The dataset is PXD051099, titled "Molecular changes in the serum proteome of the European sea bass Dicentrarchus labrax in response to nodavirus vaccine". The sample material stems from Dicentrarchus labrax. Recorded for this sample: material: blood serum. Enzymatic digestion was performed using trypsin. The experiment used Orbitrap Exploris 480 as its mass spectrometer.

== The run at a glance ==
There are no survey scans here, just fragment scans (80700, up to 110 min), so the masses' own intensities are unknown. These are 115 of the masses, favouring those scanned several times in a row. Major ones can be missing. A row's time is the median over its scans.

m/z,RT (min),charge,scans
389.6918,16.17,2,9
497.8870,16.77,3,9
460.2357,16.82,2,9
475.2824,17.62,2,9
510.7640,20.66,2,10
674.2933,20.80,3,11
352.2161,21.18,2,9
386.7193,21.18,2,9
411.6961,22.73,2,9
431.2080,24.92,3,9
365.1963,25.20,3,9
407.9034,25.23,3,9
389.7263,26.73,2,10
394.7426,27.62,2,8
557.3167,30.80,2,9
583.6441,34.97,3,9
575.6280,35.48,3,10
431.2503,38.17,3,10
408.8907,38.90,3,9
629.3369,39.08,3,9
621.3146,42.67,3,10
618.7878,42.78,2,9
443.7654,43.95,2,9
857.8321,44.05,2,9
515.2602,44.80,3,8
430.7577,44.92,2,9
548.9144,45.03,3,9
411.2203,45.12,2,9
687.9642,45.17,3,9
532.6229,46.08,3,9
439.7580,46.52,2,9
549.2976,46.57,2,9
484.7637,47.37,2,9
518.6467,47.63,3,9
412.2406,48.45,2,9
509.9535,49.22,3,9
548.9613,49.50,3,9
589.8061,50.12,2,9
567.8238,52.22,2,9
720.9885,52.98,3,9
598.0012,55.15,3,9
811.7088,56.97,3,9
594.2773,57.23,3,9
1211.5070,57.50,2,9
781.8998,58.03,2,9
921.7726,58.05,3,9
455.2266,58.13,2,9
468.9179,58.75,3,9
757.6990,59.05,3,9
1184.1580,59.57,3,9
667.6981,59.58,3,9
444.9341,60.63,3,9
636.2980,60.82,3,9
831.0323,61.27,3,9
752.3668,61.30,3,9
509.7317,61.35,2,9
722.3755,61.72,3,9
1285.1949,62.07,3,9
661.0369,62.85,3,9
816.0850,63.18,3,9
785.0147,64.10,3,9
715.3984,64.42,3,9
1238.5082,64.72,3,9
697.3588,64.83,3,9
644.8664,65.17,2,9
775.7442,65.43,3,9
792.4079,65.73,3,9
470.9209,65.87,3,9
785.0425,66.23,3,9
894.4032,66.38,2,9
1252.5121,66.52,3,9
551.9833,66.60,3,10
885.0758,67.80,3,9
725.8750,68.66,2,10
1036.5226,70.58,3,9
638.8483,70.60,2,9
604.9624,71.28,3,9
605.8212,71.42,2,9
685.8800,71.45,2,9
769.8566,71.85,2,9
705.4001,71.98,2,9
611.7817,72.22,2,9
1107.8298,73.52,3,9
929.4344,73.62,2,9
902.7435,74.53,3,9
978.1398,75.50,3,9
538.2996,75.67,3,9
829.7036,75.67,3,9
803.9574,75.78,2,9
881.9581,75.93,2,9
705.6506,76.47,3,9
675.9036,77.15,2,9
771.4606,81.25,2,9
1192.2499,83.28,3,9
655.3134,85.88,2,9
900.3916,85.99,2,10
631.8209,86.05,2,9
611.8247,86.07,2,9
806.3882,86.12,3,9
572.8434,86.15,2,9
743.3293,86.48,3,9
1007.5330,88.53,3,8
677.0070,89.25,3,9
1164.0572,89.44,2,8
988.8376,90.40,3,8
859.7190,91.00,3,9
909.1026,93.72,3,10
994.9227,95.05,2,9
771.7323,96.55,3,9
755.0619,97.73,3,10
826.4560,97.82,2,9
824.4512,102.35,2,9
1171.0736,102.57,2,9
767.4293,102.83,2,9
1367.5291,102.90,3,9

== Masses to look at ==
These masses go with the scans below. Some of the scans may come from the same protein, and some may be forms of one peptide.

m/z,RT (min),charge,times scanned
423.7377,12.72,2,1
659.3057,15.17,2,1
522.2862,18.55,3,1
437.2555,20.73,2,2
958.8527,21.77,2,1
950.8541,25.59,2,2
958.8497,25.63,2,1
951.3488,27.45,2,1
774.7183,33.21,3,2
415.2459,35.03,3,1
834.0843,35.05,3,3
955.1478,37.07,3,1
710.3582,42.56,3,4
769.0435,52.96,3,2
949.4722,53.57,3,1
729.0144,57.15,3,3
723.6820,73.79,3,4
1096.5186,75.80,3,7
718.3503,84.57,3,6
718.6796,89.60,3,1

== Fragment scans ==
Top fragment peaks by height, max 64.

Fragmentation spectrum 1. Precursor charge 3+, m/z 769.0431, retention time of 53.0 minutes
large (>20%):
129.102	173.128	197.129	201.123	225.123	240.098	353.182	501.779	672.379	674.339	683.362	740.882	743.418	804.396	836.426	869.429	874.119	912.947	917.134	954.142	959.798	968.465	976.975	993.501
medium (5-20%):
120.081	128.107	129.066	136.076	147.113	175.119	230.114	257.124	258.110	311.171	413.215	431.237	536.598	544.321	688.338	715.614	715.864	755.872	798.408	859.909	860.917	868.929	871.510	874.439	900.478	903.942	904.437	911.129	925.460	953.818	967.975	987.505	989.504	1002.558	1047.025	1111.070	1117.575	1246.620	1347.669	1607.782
Suggested sequence: [Gln->pyro-Glu]-QLQQSQEDADRLQQQLHEK - 90%
Interpreted peaks: 129.102 [y1-H2O]; 147.113 [y1]; 197.129 [a2]; 225.123 [b2]; 353.182 [b3]; 413.215 [y3]; 683.362 [y11 2+]; 740.882 [y12 2+]; 860.917 [y14-NH3 2+]; 869.429 [y14 2+]; 903.942 [y15-H2O 2+]; 904.437 [y15-NH3 2+]; 912.947 [y15 2+]; 967.975 [y16-H2O 2+]; 968.465 [y16-NH3 2+]; 976.975 [y16 2+]

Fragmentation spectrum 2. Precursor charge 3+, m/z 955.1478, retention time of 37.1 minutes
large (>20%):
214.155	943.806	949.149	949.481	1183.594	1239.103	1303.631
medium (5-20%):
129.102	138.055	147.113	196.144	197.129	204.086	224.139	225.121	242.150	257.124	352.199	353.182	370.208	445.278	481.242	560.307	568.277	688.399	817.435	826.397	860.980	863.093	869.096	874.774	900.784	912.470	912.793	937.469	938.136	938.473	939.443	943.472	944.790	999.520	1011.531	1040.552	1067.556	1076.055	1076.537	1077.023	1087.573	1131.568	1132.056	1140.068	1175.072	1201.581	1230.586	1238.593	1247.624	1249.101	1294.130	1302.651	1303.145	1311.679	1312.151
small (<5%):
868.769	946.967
Suggested sequence: QLQQSQEDADRLQQQLHEKDANLK - 99%
Interpreted peaks: 129.102 [y1-H2O]; 147.113 [y1]; 214.155 [a2]; 224.139 [b2-H2O]; 225.121 [b2-NH3]; 242.150 [b2]; 257.124 [int(QQ)]; 352.199 [b3-H2O]; 353.182 [b3-NH3]; 370.208 [b3]; 445.278 [y4]; 481.242 [b4-NH3]; 560.307 [y5]; 568.277 [b5-NH3]; 688.399 [y6]; 817.435 [y7]; 826.397 [b14-NH3 2+]; 860.980 [y14 2+]; 874.774 [y22 3+]; 912.470 [y23 3+]; 937.469 [y8-NH3]; 946.967 [b16-NH3 2+]; 949.149 [precursor-H2O 3+]; 949.481 [precursor-NH3 3+]; 1011.531 [y17 2+]; 1076.055 [y18 2+]; 1131.568 [y19-NH3 2+]; 1140.068 [y19 2+]; 1175.072 [y20-NH3 2+]; 1183.594 [y20 2+]; 1201.581 [b20-NH3 2+]; 1238.593 [y21-H2O 2+]; 1239.103 [y21-NH3 2+]; 1247.624 [y21 2+]; 1294.130 [b22-NH3 2+]; 1302.651 [y22-H2O 2+]; 1303.145 [y22-NH3 2+]

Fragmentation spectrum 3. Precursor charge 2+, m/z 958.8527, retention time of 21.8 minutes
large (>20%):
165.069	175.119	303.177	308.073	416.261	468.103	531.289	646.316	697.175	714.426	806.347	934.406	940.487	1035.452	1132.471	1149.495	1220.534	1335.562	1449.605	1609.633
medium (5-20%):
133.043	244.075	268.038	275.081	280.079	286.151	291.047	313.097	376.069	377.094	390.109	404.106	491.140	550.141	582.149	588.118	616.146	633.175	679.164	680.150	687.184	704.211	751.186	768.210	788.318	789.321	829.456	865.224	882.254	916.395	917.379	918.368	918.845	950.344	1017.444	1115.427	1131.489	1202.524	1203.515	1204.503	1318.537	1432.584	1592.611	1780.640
Suggested sequence: M[Oxidation]C[Carbamidomethyl]C[Carbamidomethyl]NDANTQC[Carbamidomethyl]DDLQR - 99%
Interpreted peaks: 133.043 [imm C(cam)]; 175.119 [y1]; 244.075 [b2-CH4SO]; 275.081 [int(C[Carbamidomethyl]N)]; 280.079 [a2]; 286.151 [y2-NH3]; 303.177 [y2]; 308.073 [b2]; 390.109 [int(C[Carbamidomethyl]ND)]; 404.106 [b3-CH4SO]; 416.261 [y3]; 468.103 [b3]; 531.289 [y4]; 550.141 [int(C[Carbamidomethyl]C[Carbamidomethyl]ND)]; 582.149 [b4]; 633.175 [b5-CH4SO]; 646.316 [y5]; 679.164 [b5-H2O]; 680.150 [b5-NH3]; 697.175 [b5]; 704.211 [b6-CH4SO]; 751.186 [b6-NH3]; 768.210 [b6]; 789.321 [y6-NH3]; 806.347 [y6]; 865.224 [b7-NH3]; 882.254 [b7]; 916.395 [y7-H2O]; 917.379 [y7-NH3]; 934.406 [y7]; 950.344 [precursor-NH3 2+]; 1017.444 [y8-H2O]; 1035.452 [y8]; 1131.489 [y9-H2O]; 1132.471 [y9-NH3]; 1149.495 [y9]; 1202.524 [y10-H2O]; 1203.515 [y10-NH3]; 1220.534 [y10]; 1318.537 [y11-NH3]; 1335.562 [y11]; 1432.584 [y12-NH3]; 1449.605 [y12]; 1592.611 [y13-NH3]; 1609.633 [y13]

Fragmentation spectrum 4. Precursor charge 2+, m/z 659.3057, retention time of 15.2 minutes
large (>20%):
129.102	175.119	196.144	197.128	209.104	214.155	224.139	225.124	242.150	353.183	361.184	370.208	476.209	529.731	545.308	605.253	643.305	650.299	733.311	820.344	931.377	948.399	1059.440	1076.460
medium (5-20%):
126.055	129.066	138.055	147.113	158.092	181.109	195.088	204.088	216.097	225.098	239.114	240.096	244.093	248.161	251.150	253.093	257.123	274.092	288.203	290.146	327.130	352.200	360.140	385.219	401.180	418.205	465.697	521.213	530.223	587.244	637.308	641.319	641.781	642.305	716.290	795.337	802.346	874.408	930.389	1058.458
Suggested sequence: QLQQSQEDADR - 99%
Interpreted peaks: 158.092 [y1-NH3]; 175.119 [y1]; 214.155 [a2]; 216.097 [int(QS)]; 224.139 [b2-H2O]; 225.124 [b2-NH3]; 242.150 [b2]; 257.123 [int(QQ)]; 290.146 [y2]; 352.200 [b3-H2O]; 353.183 [b3-NH3]; 361.184 [y3]; 370.208 [b3]; 465.697 [y8-H2O 2+]; 476.209 [y4]; 529.731 [y9-H2O 2+]; 530.223 [y9-NH3 2+]; 587.244 [y5-H2O]; 605.253 [y5]; 650.299 [precursor-H2O 2+]; 716.290 [y6-NH3]; 733.311 [y6]; 820.344 [y7]; 930.389 [y8-H2O]; 931.377 [y8-NH3]; 948.399 [y8]; 1058.458 [y9-H2O]; 1059.440 [y9-NH3]; 1076.460 [y9]

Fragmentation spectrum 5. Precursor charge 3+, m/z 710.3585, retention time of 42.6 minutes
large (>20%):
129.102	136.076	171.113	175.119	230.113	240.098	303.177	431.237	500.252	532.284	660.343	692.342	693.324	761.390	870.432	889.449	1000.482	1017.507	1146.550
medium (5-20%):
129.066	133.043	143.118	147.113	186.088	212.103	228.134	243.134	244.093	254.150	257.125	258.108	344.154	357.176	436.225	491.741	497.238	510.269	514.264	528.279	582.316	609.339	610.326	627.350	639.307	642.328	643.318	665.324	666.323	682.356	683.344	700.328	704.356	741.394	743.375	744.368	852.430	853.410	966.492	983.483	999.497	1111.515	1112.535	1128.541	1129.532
Suggested sequence: VATQNINELEQQTQTQQR - 99%
Interpreted peaks: 143.118 [a2]; 171.113 [b2]; 175.119 [y1]; 212.103 [int(TQ-H2O)]; 228.134 [int(NI)]; 230.113 [int(TQ)]; 240.098 [int(EQ-H2O)]; 243.134 [int(EL)]; 244.093 [int(NE)]; 254.150 [b3-H2O]; 257.125 [int(QQ)]; 258.108 [int(EQ)]; 303.177 [y2]; 344.154 [int(TQN)]; 357.176 [int(INE)]; 431.237 [y3]; 436.225 [y7-H2O 2+]; 497.238 [b5-NH3]; 500.252 [y8-H2O 2+]; 514.264 [b5]; 532.284 [y4]; 609.339 [b6-H2O]; 610.326 [b6-NH3]; 627.350 [b6]; 642.328 [y5-H2O]; 643.318 [y5-NH3]; 660.343 [y5]; 704.356 [precursor-H2O 3+]; 741.394 [b7]; 743.375 [y6-H2O]; 744.368 [y6-NH3]; 761.390 [y6]; 852.430 [b8-H2O]; 853.410 [b8-NH3]; 870.432 [b8]; 889.449 [y7]; 966.492 [b9-NH3]; 999.497 [y8-H2O]; 1000.482 [y8-NH3]; 1017.507 [y8]; 1128.541 [y9-H2O]; 1129.532 [y9-NH3]; 1146.550 [y9]

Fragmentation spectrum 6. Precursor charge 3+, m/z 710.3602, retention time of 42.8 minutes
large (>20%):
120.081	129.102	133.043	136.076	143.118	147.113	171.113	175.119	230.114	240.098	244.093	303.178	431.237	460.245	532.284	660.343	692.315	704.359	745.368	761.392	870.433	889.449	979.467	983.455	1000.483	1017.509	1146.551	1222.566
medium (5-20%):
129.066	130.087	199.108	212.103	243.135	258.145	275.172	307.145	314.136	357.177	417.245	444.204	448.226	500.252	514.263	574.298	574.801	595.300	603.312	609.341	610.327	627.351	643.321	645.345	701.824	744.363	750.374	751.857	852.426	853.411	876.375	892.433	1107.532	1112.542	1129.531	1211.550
Same precursor as scan 5 and at about the same time. Recurring here: that scan's y2, y3, y4, y5, y6, y7, y8 and y9.
Suggested sequence: VATQNINELEQQTQTQQR - 99%
Interpreted peaks: 143.118 [a2]; 171.113 [b2]; 175.119 [y1]; 212.103 [int(TQ-H2O)]; 230.114 [int(TQ)]; 243.135 [int(EL)]; 244.093 [int(NE)]; 303.178 [y2]; 357.177 [int(INE)]; 431.237 [y3]; 500.252 [y8-H2O 2+]; 514.263 [b5]; 532.284 [y4]; 609.341 [b6-H2O]; 627.351 [b6]; 643.321 [y5-NH3]; 660.343 [y5]; 704.359 [precursor-H2O 3+]; 744.363 [y6-NH3]; 761.392 [y6]; 852.426 [b8-H2O]; 853.411 [b8-NH3]; 870.433 [b8]; 889.449 [y7]; 1000.483 [y8-NH3]; 1017.509 [y8]; 1129.531 [y9-NH3]; 1146.551 [y9]

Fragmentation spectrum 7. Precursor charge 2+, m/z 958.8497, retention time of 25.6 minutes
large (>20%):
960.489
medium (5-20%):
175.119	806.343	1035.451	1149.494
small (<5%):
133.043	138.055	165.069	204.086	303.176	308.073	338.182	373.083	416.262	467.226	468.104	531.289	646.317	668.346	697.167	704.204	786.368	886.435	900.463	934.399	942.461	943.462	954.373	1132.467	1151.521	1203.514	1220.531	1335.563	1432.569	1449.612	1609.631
The same precursor as scan 3, but 4 min later. The peaks in common include that scan's y6, y7, y8, y9, y10, y11, y12 and y13.
Suggested sequence: M[Oxidation]C[Carbamidomethyl]C[Carbamidomethyl]NDANTQC[Carbamidomethyl]DDLQR - 99%
Interpreted peaks: 133.043 [imm C(cam)]; 175.119 [y1]; 303.176 [y2]; 308.073 [b2]; 416.262 [y3]; 468.104 [b3]; 531.289 [y4]; 646.317 [y5]; 697.167 [b5]; 806.343 [y6]; 934.399 [y7]; 1035.451 [y8]; 1132.467 [y9-NH3]; 1149.494 [y9]; 1203.514 [y10-NH3]; 1220.531 [y10]; 1335.563 [y11]; 1432.569 [y12-NH3]; 1449.612 [y12]; 1609.631 [y13]

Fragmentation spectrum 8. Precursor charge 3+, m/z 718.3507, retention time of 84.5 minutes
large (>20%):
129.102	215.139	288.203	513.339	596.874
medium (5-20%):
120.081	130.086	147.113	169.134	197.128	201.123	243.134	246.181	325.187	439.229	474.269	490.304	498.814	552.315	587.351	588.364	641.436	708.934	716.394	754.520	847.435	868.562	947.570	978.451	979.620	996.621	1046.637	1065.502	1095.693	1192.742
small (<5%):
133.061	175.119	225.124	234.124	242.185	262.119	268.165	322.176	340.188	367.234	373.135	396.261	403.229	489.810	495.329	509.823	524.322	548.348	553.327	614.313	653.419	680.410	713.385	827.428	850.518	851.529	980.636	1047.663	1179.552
Suggested sequence: LKDADAVNFNSMMEIADLR - 99%
Interpreted peaks: 120.081 [imm F]; 175.119 [y1]; 242.185 [b2]; 288.203 [y2]; 340.188 [b3-NH3]; 403.229 [y3]; 474.269 [y4]; 587.351 [y5]; 614.313 [b6]; 713.385 [b7]; 716.394 [y6]; 827.428 [b8]; 847.435 [y7]; 1065.502 [y9]; 1179.552 [y10]

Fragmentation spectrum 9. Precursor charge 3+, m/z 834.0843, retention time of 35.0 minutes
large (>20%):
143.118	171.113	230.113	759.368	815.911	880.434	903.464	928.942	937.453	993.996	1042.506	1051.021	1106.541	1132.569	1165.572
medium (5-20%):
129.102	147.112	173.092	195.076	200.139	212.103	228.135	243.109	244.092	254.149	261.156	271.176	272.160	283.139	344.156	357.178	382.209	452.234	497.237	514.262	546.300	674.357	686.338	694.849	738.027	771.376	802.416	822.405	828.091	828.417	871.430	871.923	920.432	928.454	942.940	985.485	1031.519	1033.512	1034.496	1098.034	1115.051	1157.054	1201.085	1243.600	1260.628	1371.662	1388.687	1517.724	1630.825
Compared with scan 6, this peptide measures about 371.17 Da heavier. Recurring here: that scan's b2 and b5. Moved by the same mass: that scan's y1 to 546.300 (y4 here), y2 to 674.357 (y5 here), y3 to 802.416 (y6 here), y4 to 903.464 (y7 here), y5 to 1031.519 (y8 here).
Suggested sequence: VATQNINELEQQTQTQQRENK - 99%
Interpreted peaks: 129.102 [y1-H2O]; 143.118 [a2]; 147.112 [y1]; 171.113 [b2]; 173.092 [int(AT)]; 200.139 [int(NI-CO)]; 212.103 [int(TQ-H2O)]; 228.135 [int(NI)]; 230.113 [int(TQ)]; 243.109 [int(QN)]; 244.092 [int(NE)]; 254.149 [b3-H2O]; 261.156 [y2]; 272.160 [b3]; 344.156 [int(TQN)]; 357.178 [int(INE)]; 382.209 [b4-H2O]; 452.234 [y7 2+]; 497.237 [b5-NH3]; 514.262 [b5]; 546.300 [y4]; 674.357 [y5]; 686.338 [y11-NH3 2+]; 694.849 [y11 2+]; 759.368 [y12 2+]; 802.416 [y6]; 815.911 [y13 2+]; 871.430 [y14-H2O 2+]; 871.923 [y14-NH3 2+]; 880.434 [y14 2+]; 903.464 [y7]; 928.454 [y15-H2O 2+]; 928.942 [y15-NH3 2+]; 937.453 [y15 2+]; 985.485 [y16-NH3 2+]; 993.996 [y16 2+]; 1031.519 [y8]; 1042.506 [y17-NH3 2+]; 1051.021 [y17 2+]; 1106.541 [y18-NH3 2+]; 1115.051 [y18 2+]; 1132.569 [y9]; 1157.054 [y19-NH3 2+]; 1165.572 [y19 2+]; 1201.085 [y20 2+]; 1243.600 [y10-NH3]; 1260.628 [y10]; 1371.662 [y11-NH3]; 1388.687 [y11]; 1517.724 [y12]; 1630.825 [y13]

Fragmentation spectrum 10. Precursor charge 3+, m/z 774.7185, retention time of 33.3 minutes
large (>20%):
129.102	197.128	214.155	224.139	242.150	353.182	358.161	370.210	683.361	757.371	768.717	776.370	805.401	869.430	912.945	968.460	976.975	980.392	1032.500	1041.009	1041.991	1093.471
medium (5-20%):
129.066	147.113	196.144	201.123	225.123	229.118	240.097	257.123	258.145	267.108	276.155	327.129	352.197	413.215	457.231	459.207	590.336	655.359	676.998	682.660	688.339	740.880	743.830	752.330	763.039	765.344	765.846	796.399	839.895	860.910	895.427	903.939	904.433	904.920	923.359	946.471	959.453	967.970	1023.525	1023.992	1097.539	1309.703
Against scan 1, the neutral mass is about 17.03 Da heavier. Shared peaks include that scan's y1, y3, y11 2+, y12 2+, y14 2+, y15 2+ and y16 2+. Moved by the same mass: that scan's b2 to 242.150, b3 to 370.210.
Suggested sequence: QLQQSQEDADRLQQQLHEK - 99%
Interpreted peaks: 129.102 [y1-H2O]; 147.113 [y1]; 214.155 [a2]; 224.139 [b2-H2O]; 225.123 [b2-NH3]; 242.150 [b2]; 257.123 [int(QQ)]; 258.145 [y2-H2O]; 267.108 [int(HE)]; 276.155 [y2]; 352.197 [b3-H2O]; 353.182 [b3-NH3]; 370.210 [b3]; 413.215 [y3]; 590.336 [y9 2+]; 683.361 [y11 2+]; 740.880 [y12 2+]; 768.717 [precursor-H2O 3+]; 796.399 [y13-H2O 2+]; 805.401 [y13 2+]; 860.910 [y14-NH3 2+]; 869.430 [y14 2+]; 903.939 [y15-H2O 2+]; 904.433 [y15-NH3 2+]; 912.945 [y15 2+]; 946.471 [b16-H2O 2+]; 967.970 [y16-H2O 2+]; 968.460 [y16-NH3 2+]; 976.975 [y16 2+]; 1032.500 [y17-NH3 2+]; 1041.009 [y17 2+]; 1097.539 [y18 2+]

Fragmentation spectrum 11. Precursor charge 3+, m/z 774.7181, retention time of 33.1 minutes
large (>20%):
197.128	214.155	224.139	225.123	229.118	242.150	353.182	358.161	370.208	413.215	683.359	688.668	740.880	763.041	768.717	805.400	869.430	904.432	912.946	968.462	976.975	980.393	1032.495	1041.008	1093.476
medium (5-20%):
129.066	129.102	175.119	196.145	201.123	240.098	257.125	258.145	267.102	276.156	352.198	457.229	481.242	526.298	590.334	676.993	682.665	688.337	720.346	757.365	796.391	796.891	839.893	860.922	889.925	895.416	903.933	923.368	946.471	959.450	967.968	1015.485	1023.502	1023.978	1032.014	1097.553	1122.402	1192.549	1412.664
The same precursor as scan 10 and at about the same time. Shared peaks include that scan's y11 2+, y12 2+, y13 2+, y14 2+, y15 2+, y16 2+, y17 2+ and y18 2+.
Suggested sequence: QLQQSQEDADRLQQQLHEK - 99%
Interpreted peaks: 129.102 [y1-H2O]; 214.155 [a2]; 224.139 [b2-H2O]; 225.123 [b2-NH3]; 242.150 [b2]; 257.125 [int(QQ)]; 258.145 [y2-H2O]; 276.156 [y2]; 352.198 [b3-H2O]; 353.182 [b3-NH3]; 370.208 [b3]; 413.215 [y3]; 481.242 [b4-NH3]; 526.298 [y4]; 590.334 [y9 2+]; 683.359 [y11 2+]; 740.880 [y12 2+]; 768.717 [precursor-H2O 3+]; 796.391 [y13-H2O 2+]; 796.891 [y13-NH3 2+]; 805.400 [y13 2+]; 860.922 [y14-NH3 2+]; 869.430 [y14 2+]; 889.925 [b15-H2O 2+]; 903.933 [y15-H2O 2+]; 904.432 [y15-NH3 2+]; 912.946 [y15 2+]; 946.471 [b16-H2O 2+]; 967.968 [y16-H2O 2+]; 968.462 [y16-NH3 2+]; 976.975 [y16 2+]; 1015.485 [b17-NH3 2+]; 1032.495 [y17-NH3 2+]; 1041.008 [y17 2+]; 1097.553 [y18 2+]

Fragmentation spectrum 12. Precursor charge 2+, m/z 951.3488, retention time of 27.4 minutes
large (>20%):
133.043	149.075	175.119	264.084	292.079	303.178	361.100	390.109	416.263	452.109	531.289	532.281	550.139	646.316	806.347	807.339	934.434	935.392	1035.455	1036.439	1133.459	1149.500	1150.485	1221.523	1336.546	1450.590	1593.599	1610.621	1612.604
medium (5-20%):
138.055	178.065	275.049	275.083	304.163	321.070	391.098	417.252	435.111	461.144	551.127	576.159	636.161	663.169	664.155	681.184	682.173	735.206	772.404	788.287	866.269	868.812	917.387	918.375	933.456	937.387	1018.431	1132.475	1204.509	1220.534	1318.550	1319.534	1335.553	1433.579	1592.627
Against scan 7, this peptide measures about 15.00 Da lighter. The peaks in common include scan 7's y1, y2, y3, y4, y5 and y6.
Suggested sequence: MC[Carbamidomethyl]C[Carbamidomethyl]NDANTQ[Deamidated]C[Carbamidomethyl]DDLQR - 98%
Interpreted peaks: 133.043 [imm C(cam)]; 175.119 [y1]; 264.084 [a2]; 275.083 [int(C[Carbamidomethyl]N)]; 292.079 [b2]; 303.178 [y2]; 321.070 [int(C[Carbamidomethyl]C[Carbamidomethyl])]; 390.109 [int(C[Carbamidomethyl]ND)]; 416.263 [y3]; 435.111 [int(C[Carbamidomethyl]C[Carbamidomethyl]N)]; 452.109 [b3]; 461.144 [int(C[Carbamidomethyl]NDA)]; 531.289 [y4]; 550.139 [int(C[Carbamidomethyl]C[Carbamidomethyl]ND)]; 646.316 [y5]; 663.169 [b5-H2O]; 664.155 [b5-NH3]; 681.184 [b5]; 806.347 [y6]; 866.269 [b7]; 917.387 [y7-H2O]; 935.392 [y7]; 1018.431 [y8-H2O]; 1036.439 [y8]; 1132.475 [y9-H2O]; 1133.459 [y9-NH3]; 1150.485 [y9]; 1221.523 [y10]; 1318.550 [y11-H2O]; 1336.546 [y11]; 1450.590 [y12]; 1593.599 [y13-NH3]; 1610.621 [y13]

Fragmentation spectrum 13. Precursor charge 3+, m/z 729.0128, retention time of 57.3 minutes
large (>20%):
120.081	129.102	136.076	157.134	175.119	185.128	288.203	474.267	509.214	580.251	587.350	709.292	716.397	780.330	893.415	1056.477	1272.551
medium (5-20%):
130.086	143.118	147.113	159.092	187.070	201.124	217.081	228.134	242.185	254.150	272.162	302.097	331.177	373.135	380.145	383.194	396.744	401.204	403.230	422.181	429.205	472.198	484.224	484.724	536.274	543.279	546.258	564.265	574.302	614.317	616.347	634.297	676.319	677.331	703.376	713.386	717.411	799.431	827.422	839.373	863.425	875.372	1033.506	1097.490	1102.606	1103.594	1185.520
Relative to scan 8, the neutral mass is about 31.99 Da heavier. Recurring here: that scan's b7, b8, y1, y2, y3, y4, y5 and y6. Shifted by that mass: scan 8's y9 to 1097.490.
Suggested sequence: LKDADAVNFNSM[Oxidation]M[Oxidation]EIADLR - 99%
Interpreted peaks: 120.081 [imm F]; 175.119 [y1]; 242.185 [b2]; 288.203 [y2]; 302.097 [int(DAD)]; 373.135 [int(DADA)]; 403.230 [y3]; 474.267 [y4]; 543.279 [b5]; 587.350 [y5]; 614.317 [b6]; 713.386 [b7]; 716.397 [y6]; 799.431 [a8]; 827.422 [b8]; 863.425 [y7]; 1097.490 [y9]
Looks chimeric with: ALSEYLAEASSC[Carbamidomethyl]R (2+), giving 185.128 [b2]; 272.162 [b3]; 401.204 [b4]; 422.181 [y3]; 509.214 [y4]; 564.265 [b5]; 580.251 [y5]; 709.292 [y6]; 780.330 [y7]; 893.415 [y8]; 1056.477 [y9]; 1185.520 [y10]; 1272.551 [y11]

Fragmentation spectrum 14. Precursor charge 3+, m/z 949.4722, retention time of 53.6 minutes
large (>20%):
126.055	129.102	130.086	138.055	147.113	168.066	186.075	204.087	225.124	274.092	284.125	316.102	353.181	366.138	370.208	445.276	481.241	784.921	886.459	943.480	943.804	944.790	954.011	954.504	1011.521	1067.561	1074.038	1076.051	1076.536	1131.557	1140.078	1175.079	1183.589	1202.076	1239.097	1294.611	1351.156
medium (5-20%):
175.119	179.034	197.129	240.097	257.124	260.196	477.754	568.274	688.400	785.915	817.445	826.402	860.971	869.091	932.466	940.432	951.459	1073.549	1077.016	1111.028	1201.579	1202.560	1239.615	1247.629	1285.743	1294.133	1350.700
Relative to scan 2, the neutral mass is about 17.03 Da lighter. Recurring here: scan 2's y6, y7, y14 2+, y17 2+, y18 2+, y19 2+, y20 2+ and y21 2+. Shifted by that mass: that scan's b2 to 225.124, b3 to 353.181.
Suggested sequence: [Gln->pyro-Glu]-QLQQSQEDADRLQQQLHEKDANLK - 99%
Interpreted peaks: 129.102 [y1-H2O]; 130.086 [y1-NH3]; 147.113 [y1]; 197.129 [a2]; 225.124 [b2]; 257.124 [int(QQ)]; 260.196 [y2]; 353.181 [b3]; 370.208 [int(LQQ)]; 445.276 [y4]; 477.754 [y8 2+]; 481.241 [b4]; 568.274 [b5]; 688.400 [y6]; 817.445 [y7]; 826.402 [b14 2+]; 860.971 [y14 2+]; 943.480 [precursor-H2O 3+]; 943.804 [precursor-NH3 3+]; 954.011 [y16 2+]; 954.504 [y8]; 1011.521 [y17 2+]; 1076.051 [y18 2+]; 1131.557 [y19-NH3 2+]; 1140.078 [y19 2+]; 1175.079 [y20-NH3 2+]; 1183.589 [y20 2+]; 1201.579 [b20 2+]; 1202.076 [b20 2+ 13C]; 1239.097 [y21-NH3 2+]; 1247.629 [y21 2+]; 1294.133 [b22 2+]

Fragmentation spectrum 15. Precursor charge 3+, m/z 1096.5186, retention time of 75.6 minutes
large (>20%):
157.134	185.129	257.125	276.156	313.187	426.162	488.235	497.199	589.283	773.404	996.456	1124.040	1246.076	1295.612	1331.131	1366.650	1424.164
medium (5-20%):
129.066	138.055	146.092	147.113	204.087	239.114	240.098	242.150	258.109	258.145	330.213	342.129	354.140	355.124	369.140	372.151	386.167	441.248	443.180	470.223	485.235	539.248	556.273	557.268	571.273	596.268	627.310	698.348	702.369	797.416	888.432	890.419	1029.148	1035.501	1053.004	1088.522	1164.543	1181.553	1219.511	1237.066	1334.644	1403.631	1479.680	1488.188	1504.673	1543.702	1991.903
Suggested sequence: QLQQELDKQTTENNNLQYEYSSLQDEK isolated at M+1 - 50%; alternatively other - 50%
Interpreted peaks: 147.113 [y1]; 242.150 [b2]; 258.145 [y2-H2O]; 276.156 [y2]; 485.235 [y8 2+]; 627.310 [b5]

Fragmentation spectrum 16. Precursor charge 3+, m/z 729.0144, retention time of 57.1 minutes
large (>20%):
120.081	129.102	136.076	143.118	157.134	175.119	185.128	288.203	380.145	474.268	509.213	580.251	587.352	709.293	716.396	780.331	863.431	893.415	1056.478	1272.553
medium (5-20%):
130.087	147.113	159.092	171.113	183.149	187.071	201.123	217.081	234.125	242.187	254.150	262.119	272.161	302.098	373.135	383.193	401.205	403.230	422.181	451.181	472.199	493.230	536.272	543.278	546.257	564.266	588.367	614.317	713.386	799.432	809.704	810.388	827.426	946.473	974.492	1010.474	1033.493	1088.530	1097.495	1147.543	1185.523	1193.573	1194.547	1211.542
The same precursor as scan 13 and at about the same time. Shared peaks include scan 13's y1, y2, y3, y4, y5, y6, y7 and y9.
Suggested sequence: LKDADAVNFNSM[Oxidation]M[Oxidation]EIADLR - 99%
Interpreted peaks: 120.081 [imm F]; 175.119 [y1]; 242.187 [b2]; 288.203 [y2]; 302.098 [int(DAD)]; 373.135 [int(DADA)]; 403.230 [y3]; 474.268 [y4]; 543.278 [b5]; 587.352 [y5]; 614.317 [b6]; 713.386 [b7]; 716.396 [y6]; 799.432 [a8]; 827.426 [b8]; 863.431 [y7]; 946.473 [y8-CH4SO]; 974.492 [b9]; 1010.474 [y8]; 1033.493 [y9-CH4SO]; 1088.530 [b10]; 1097.495 [y9]; 1147.543 [y10-CH4SO]; 1211.542 [y10]
Looks chimeric with: ALSEYLAEASSC[Carbamidomethyl]R (2+), giving 185.128 [b2]; 272.161 [b3]; 401.205 [b4]; 422.181 [y3]; 509.213 [y4]; 564.266 [b5]; 580.251 [y5]; 709.293 [y6]; 780.331 [y7]; 893.415 [y8]; 1056.478 [y9]; 1185.523 [y10]; 1272.553 [y11]

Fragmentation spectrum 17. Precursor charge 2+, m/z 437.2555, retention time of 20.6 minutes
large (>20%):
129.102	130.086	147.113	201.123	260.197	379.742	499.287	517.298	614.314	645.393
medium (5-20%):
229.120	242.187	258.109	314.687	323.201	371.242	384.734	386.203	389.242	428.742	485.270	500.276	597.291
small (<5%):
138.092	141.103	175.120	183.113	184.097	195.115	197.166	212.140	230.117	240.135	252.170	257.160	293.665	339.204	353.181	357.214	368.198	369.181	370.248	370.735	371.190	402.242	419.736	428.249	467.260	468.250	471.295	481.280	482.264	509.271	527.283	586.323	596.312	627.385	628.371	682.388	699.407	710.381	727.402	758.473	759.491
Suggested sequence: DLKQEIK - 99%
Interpreted peaks: 129.102 [y1-H2O]; 130.086 [y1-NH3]; 147.113 [y1]; 201.123 [a2]; 229.120 [b2]; 242.187 [y2-H2O]; 257.160 [int(KQ)]; 258.109 [int(QE)]; 260.197 [y2]; 314.687 [y5-NH3 2+]; 323.201 [y5 2+]; 339.204 [b3-H2O]; 353.181 [int(QEI-H2O)]; 357.214 [b3]; 370.248 [int(LKQ)]; 370.735 [y6-H2O 2+]; 371.190 [int(QEI)]; 379.742 [y6 2+]; 386.203 [int(KQE)]; 389.242 [y3]; 428.249 [precursor-H2O 2+]; 428.742 [precursor-NH3 2+]; 467.260 [b4-H2O]; 468.250 [b4-NH3]; 485.270 [b4]; 499.287 [y4-H2O]; 500.276 [y4-NH3]; 517.298 [y4]; 586.323 [a5]; 597.291 [b5-NH3]; 614.314 [b5]; 627.385 [y5-H2O]; 628.371 [y5-NH3]; 645.393 [y5]; 699.407 [a6]; 727.402 [b6]; 758.473 [y6]

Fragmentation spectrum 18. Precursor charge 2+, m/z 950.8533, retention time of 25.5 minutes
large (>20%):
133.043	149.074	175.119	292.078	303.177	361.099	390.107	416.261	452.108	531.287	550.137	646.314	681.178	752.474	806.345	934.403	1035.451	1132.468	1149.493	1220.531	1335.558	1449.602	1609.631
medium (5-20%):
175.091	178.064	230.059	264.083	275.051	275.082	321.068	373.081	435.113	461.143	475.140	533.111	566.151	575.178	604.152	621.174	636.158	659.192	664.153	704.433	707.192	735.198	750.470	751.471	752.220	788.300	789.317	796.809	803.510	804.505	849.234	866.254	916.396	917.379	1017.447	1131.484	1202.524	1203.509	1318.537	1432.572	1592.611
Compared with scan 12, the neutral mass is about 0.99 Da lighter. Recurring here: scan 12's b5, b7, y1, y2, y3, y4, y5 and y6. Shifted by that mass: that scan's y7 to 934.403, y8 to 1035.451, y9 to 1149.493, y10 to 1220.531, y11 to 1335.558.
Suggested sequence: MC[Carbamidomethyl]C[Carbamidomethyl]NDANTQC[Carbamidomethyl]DDLQR - 99%
Interpreted peaks: 133.043 [imm C(cam)]; 175.119 [y1]; 264.083 [a2]; 275.082 [int(C[Carbamidomethyl]N)]; 292.078 [b2]; 303.177 [y2]; 321.068 [int(C[Carbamidomethyl]C[Carbamidomethyl])]; 390.107 [int(C[Carbamidomethyl]ND)]; 416.261 [y3]; 435.113 [int(C[Carbamidomethyl]C[Carbamidomethyl]N)]; 452.108 [b3]; 461.143 [int(C[Carbamidomethyl]NDA)]; 531.287 [y4]; 550.137 [int(C[Carbamidomethyl]C[Carbamidomethyl]ND)]; 566.151 [b4]; 646.314 [y5]; 664.153 [b5-NH3]; 681.178 [b5]; 752.220 [b6]; 789.317 [y6-NH3]; 796.809 [y13-NH3 2+]; 806.345 [y6]; 849.234 [b7-NH3]; 866.254 [b7]; 916.396 [y7-H2O]; 917.379 [y7-NH3]; 934.403 [y7]; 1017.447 [y8-H2O]; 1035.451 [y8]; 1131.484 [y9-H2O]; 1132.468 [y9-NH3]; 1149.493 [y9]; 1202.524 [y10-H2O]; 1203.509 [y10-NH3]; 1220.531 [y10]; 1318.537 [y11-NH3]; 1335.558 [y11]; 1432.572 [y12-NH3]; 1449.602 [y12]; 1592.611 [y13-NH3]; 1609.631 [y13]

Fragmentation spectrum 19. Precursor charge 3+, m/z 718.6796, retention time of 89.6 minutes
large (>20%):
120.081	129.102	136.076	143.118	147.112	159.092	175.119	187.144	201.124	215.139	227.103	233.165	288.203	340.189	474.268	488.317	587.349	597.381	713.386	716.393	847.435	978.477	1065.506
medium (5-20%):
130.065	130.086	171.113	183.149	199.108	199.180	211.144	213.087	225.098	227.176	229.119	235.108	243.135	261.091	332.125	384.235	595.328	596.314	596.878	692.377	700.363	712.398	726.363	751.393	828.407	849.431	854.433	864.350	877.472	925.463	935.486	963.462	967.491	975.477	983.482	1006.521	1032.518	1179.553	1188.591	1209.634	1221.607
Compared with scan 8, the neutral mass is about 0.99 Da heavier. Shared peaks include that scan's y1, y2, y4, y5, y6, y7, y9 and y10. Shifted by that mass: that scan's b8 to 828.407.
Suggested sequence: LKDADAVN[Deamidated]FNSMMEIADLR - 98%
Interpreted peaks: 120.081 [imm F]; 175.119 [y1]; 288.203 [y2]; 340.189 [b3-NH3]; 474.268 [y4]; 587.349 [y5]; 713.386 [b7]; 716.393 [y6]; 828.407 [b8]; 847.435 [y7]; 975.477 [b9]; 978.477 [y8]; 1065.506 [y9]; 1179.553 [y10]

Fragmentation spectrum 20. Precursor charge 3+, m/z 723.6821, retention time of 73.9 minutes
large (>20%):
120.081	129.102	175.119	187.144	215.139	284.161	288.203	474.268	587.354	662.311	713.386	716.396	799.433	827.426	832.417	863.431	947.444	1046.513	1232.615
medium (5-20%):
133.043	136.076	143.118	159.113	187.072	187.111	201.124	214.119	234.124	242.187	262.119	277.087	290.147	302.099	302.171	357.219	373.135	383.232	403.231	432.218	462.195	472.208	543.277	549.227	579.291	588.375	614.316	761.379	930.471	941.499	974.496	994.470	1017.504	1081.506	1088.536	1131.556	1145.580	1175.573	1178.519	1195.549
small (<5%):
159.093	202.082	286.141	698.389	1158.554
Relative to scan 13, this peptide measures about 15.99 Da lighter. The peaks in common include scan 13's b8, y1, y2, y3, y4, y5, y6 and y7. Shifted by that mass: scan 13's y9 to 1081.506.
Suggested sequence: LKDADAVNFNSMM[Oxidation]EIADLR - 99%
Interpreted peaks: 120.081 [imm F]; 175.119 [y1]; 187.072 [int(DA)]; 202.082 [int(NS)]; 214.119 [int(VN)]; 234.124 [int(NF-CO)]; 242.187 [b2]; 262.119 [int(NF)]; 277.087 [int(M[Oxidation]E)]; 286.141 [int(DAV)]; 288.203 [y2]; 302.099 [int(DAD)]; 373.135 [int(DADA)]; 403.231 [y3]; 432.218 [y7 2+]; 474.268 [y4]; 543.277 [b5]; 587.354 [y5]; 614.316 [b6]; 698.389 [y6-H2O]; 713.386 [b7]; 716.396 [y6]; 799.433 [a8]; 827.426 [b8]; 863.431 [y7]; 930.471 [y8-CH4SO]; 974.496 [b9]; 994.470 [y8]; 1017.504 [y9-CH4SO]; 1081.506 [y9]; 1088.536 [b10]; 1131.556 [y10-CH4SO]; 1158.554 [b11-NH3]; 1175.573 [b11]; 1178.519 [y10-NH3]; 1195.549 [y10]
Looks chimeric with: TLSVVDAVISGDDR (2+), giving 215.139 [b2]; 290.147 [y2]; 302.171 [b3]; 462.195 [y4]; 549.227 [y5]; 662.311 [y6]; 761.379 [y7]; 832.417 [y8]; 947.444 [y9]; 1046.513 [y10]; 1145.580 [y11]; 1232.615 [y12]

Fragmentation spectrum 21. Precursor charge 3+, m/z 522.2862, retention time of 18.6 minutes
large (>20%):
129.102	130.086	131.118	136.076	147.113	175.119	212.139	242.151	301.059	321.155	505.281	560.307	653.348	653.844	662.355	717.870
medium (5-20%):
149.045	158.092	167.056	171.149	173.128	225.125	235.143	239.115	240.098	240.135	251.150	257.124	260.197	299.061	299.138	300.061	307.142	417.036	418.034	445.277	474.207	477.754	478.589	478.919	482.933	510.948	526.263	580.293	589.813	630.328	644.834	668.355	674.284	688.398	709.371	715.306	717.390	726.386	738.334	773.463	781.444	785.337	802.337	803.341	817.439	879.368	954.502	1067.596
Relative to scan 2, this peptide measures about 1298.58 Da lighter. The peaks in common include scan 2's y1, y4, y5, y6 and y7.
Suggested sequence: LQQQLHEKDANLK - 99%
Interpreted peaks: 129.102 [y1-H2O]; 130.086 [y1-NH3]; 147.113 [y1]; 225.125 [b2-NH3]; 242.151 [b2]; 260.197 [y2]; 445.277 [y4]; 477.754 [y8 2+]; 560.307 [y5]; 589.813 [y10-NH3 2+]; 653.348 [y11-H2O 2+]; 653.844 [y11-NH3 2+]; 662.355 [y11 2+]; 688.398 [y6]; 717.870 [y12-NH3 2+]; 726.386 [y12 2+]; 817.439 [y7]; 954.502 [y8]; 1067.596 [y9]

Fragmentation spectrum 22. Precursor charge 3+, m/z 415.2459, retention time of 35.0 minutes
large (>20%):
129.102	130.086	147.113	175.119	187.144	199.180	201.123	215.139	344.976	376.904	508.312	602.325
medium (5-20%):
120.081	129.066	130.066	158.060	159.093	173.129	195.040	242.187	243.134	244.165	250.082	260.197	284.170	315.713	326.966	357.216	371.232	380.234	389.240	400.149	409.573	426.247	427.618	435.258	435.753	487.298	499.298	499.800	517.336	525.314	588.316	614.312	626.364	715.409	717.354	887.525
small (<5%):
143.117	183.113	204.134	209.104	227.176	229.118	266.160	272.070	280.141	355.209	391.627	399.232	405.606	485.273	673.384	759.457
Compared with scan 17, the neutral mass is about 370.22 Da heavier. Recurring here: scan 17's b2, b3, b4, b5, y1, y2 and y3. Moved by the same mass, divided by the ion's charge: that scan's y4 to 887.525 (y7 here), y5 2+ to 508.312 (y8 2+ here).
Suggested sequence: DLKQEIKELK - 99%
Interpreted peaks: 129.102 [y1-H2O]; 130.086 [y1-NH3]; 147.113 [y1]; 201.123 [a2]; 229.118 [b2]; 242.187 [y2-H2O]; 260.197 [y2]; 315.713 [y5 2+]; 357.216 [b3]; 371.232 [y3-H2O]; 376.904 [y9 3+]; 380.234 [y6 2+]; 389.240 [y3]; 409.573 [precursor-NH3 3+]; 435.258 [y7-H2O 2+]; 435.753 [y7-NH3 2+]; 485.273 [b4]; 499.800 [y8-NH3 2+]; 508.312 [y8 2+]; 517.336 [y4]; 614.312 [b5]; 759.457 [y6]; 887.525 [y7]

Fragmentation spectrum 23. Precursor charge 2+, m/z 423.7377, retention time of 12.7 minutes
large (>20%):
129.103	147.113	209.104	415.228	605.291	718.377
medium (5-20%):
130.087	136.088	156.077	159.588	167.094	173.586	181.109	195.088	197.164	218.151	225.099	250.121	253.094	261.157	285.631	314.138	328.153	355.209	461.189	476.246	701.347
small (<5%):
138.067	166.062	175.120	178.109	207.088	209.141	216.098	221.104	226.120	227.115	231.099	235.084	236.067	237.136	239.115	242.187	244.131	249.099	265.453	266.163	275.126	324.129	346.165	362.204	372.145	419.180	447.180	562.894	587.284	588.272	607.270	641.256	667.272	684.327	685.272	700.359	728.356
Suggested sequence: KLENTNK - 99%
Interpreted peaks: 129.103 [y1-H2O]; 130.087 [y1-NH3]; 147.113 [y1]; 242.187 [b2]; 244.131 [y2-NH3]; 261.157 [y2]; 362.204 [y3]; 415.228 [precursor-NH3 2+]; 476.246 [y4]; 587.284 [y5-H2O]; 605.291 [y5]; 700.359 [b6]; 701.347 [y6-NH3]; 718.377 [y6]

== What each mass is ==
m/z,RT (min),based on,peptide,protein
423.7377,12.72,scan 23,KLENTNK,si:ch211-14a17.10
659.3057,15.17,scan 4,QLQQSQEDADR,si:ch211-14a17.10
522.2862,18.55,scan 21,LQQQLHEKDANLK,si:ch211-14a17.10
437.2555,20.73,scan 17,DLKQEIK,si:ch211-14a17.10
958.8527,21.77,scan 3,M[Oxidation]C[Carbamidomethyl]C[Carbamidomethyl]NDANTQC[Carbamidomethyl]DDLQR,si:ch211-14a17.10
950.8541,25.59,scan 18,MC[Carbamidomethyl]C[Carbamidomethyl]NDANTQC[Carbamidomethyl]DDLQR,si:ch211-14a17.10
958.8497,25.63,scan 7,M[Oxidation]C[Carbamidomethyl]C[Carbamidomethyl]NDANTQC[Carbamidomethyl]DDLQR,si:ch211-14a17.10
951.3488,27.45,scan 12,MC[Carbamidomethyl]C[Carbamidomethyl]NDANTQ[Deamidated]C[Carbamidomethyl]DDLQR,si:ch211-14a17.10
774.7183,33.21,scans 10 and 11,QLQQSQEDADRLQQQLHEK,si:ch211-14a17.10
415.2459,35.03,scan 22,DLKQEIKELK,si:ch211-14a17.10
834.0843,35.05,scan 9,VATQNINELEQQTQTQQRENK,si:ch211-14a17.10
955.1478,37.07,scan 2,QLQQSQEDADRLQQQLHEKDANLK,si:ch211-14a17.10
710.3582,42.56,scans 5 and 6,VATQNINELEQQTQTQQR,si:ch211-14a17.10
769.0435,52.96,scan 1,[Gln->pyro-Glu]-QLQQSQEDADRLQQQLHEK,si:ch211-14a17.10
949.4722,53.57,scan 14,[Gln->pyro-Glu]-QLQQSQEDADRLQQQLHEKDANLK,si:ch211-14a17.10
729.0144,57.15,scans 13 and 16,LKDADAVNFNSM[Oxidation]M[Oxidation]EIADLR,si:ch211-14a17.10
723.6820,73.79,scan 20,LKDADAVNFNSMM[Oxidation]EIADLR,si:ch211-14a17.10
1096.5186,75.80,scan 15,QLQQELDKQTTENNNLQYEYSSLQDEK isolated at M+1 (uncertain),"si:ch211-14a17.10, if the peptide is right"
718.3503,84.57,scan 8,LKDADAVNFNSMMEIADLR,si:ch211-14a17.10
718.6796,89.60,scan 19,LKDADAVN[Deamidated]FNSMMEIADLR,si:ch211-14a17.10

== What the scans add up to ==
- Scans 1, 2, 3, 4, 5, 6, 7, 8, 9, 10, 11, 12, 13, 14, 16, 17, 18, 19, 20, 21, 22 and 23: 11 peptides of B30.2/SPRY domain-containing protein (si:ch211-14a17.10, A0A8P4GA14). These scans cover residues 1238-1256 and 1269-1345 of its 1580 residues. Scan 15 may belong here too.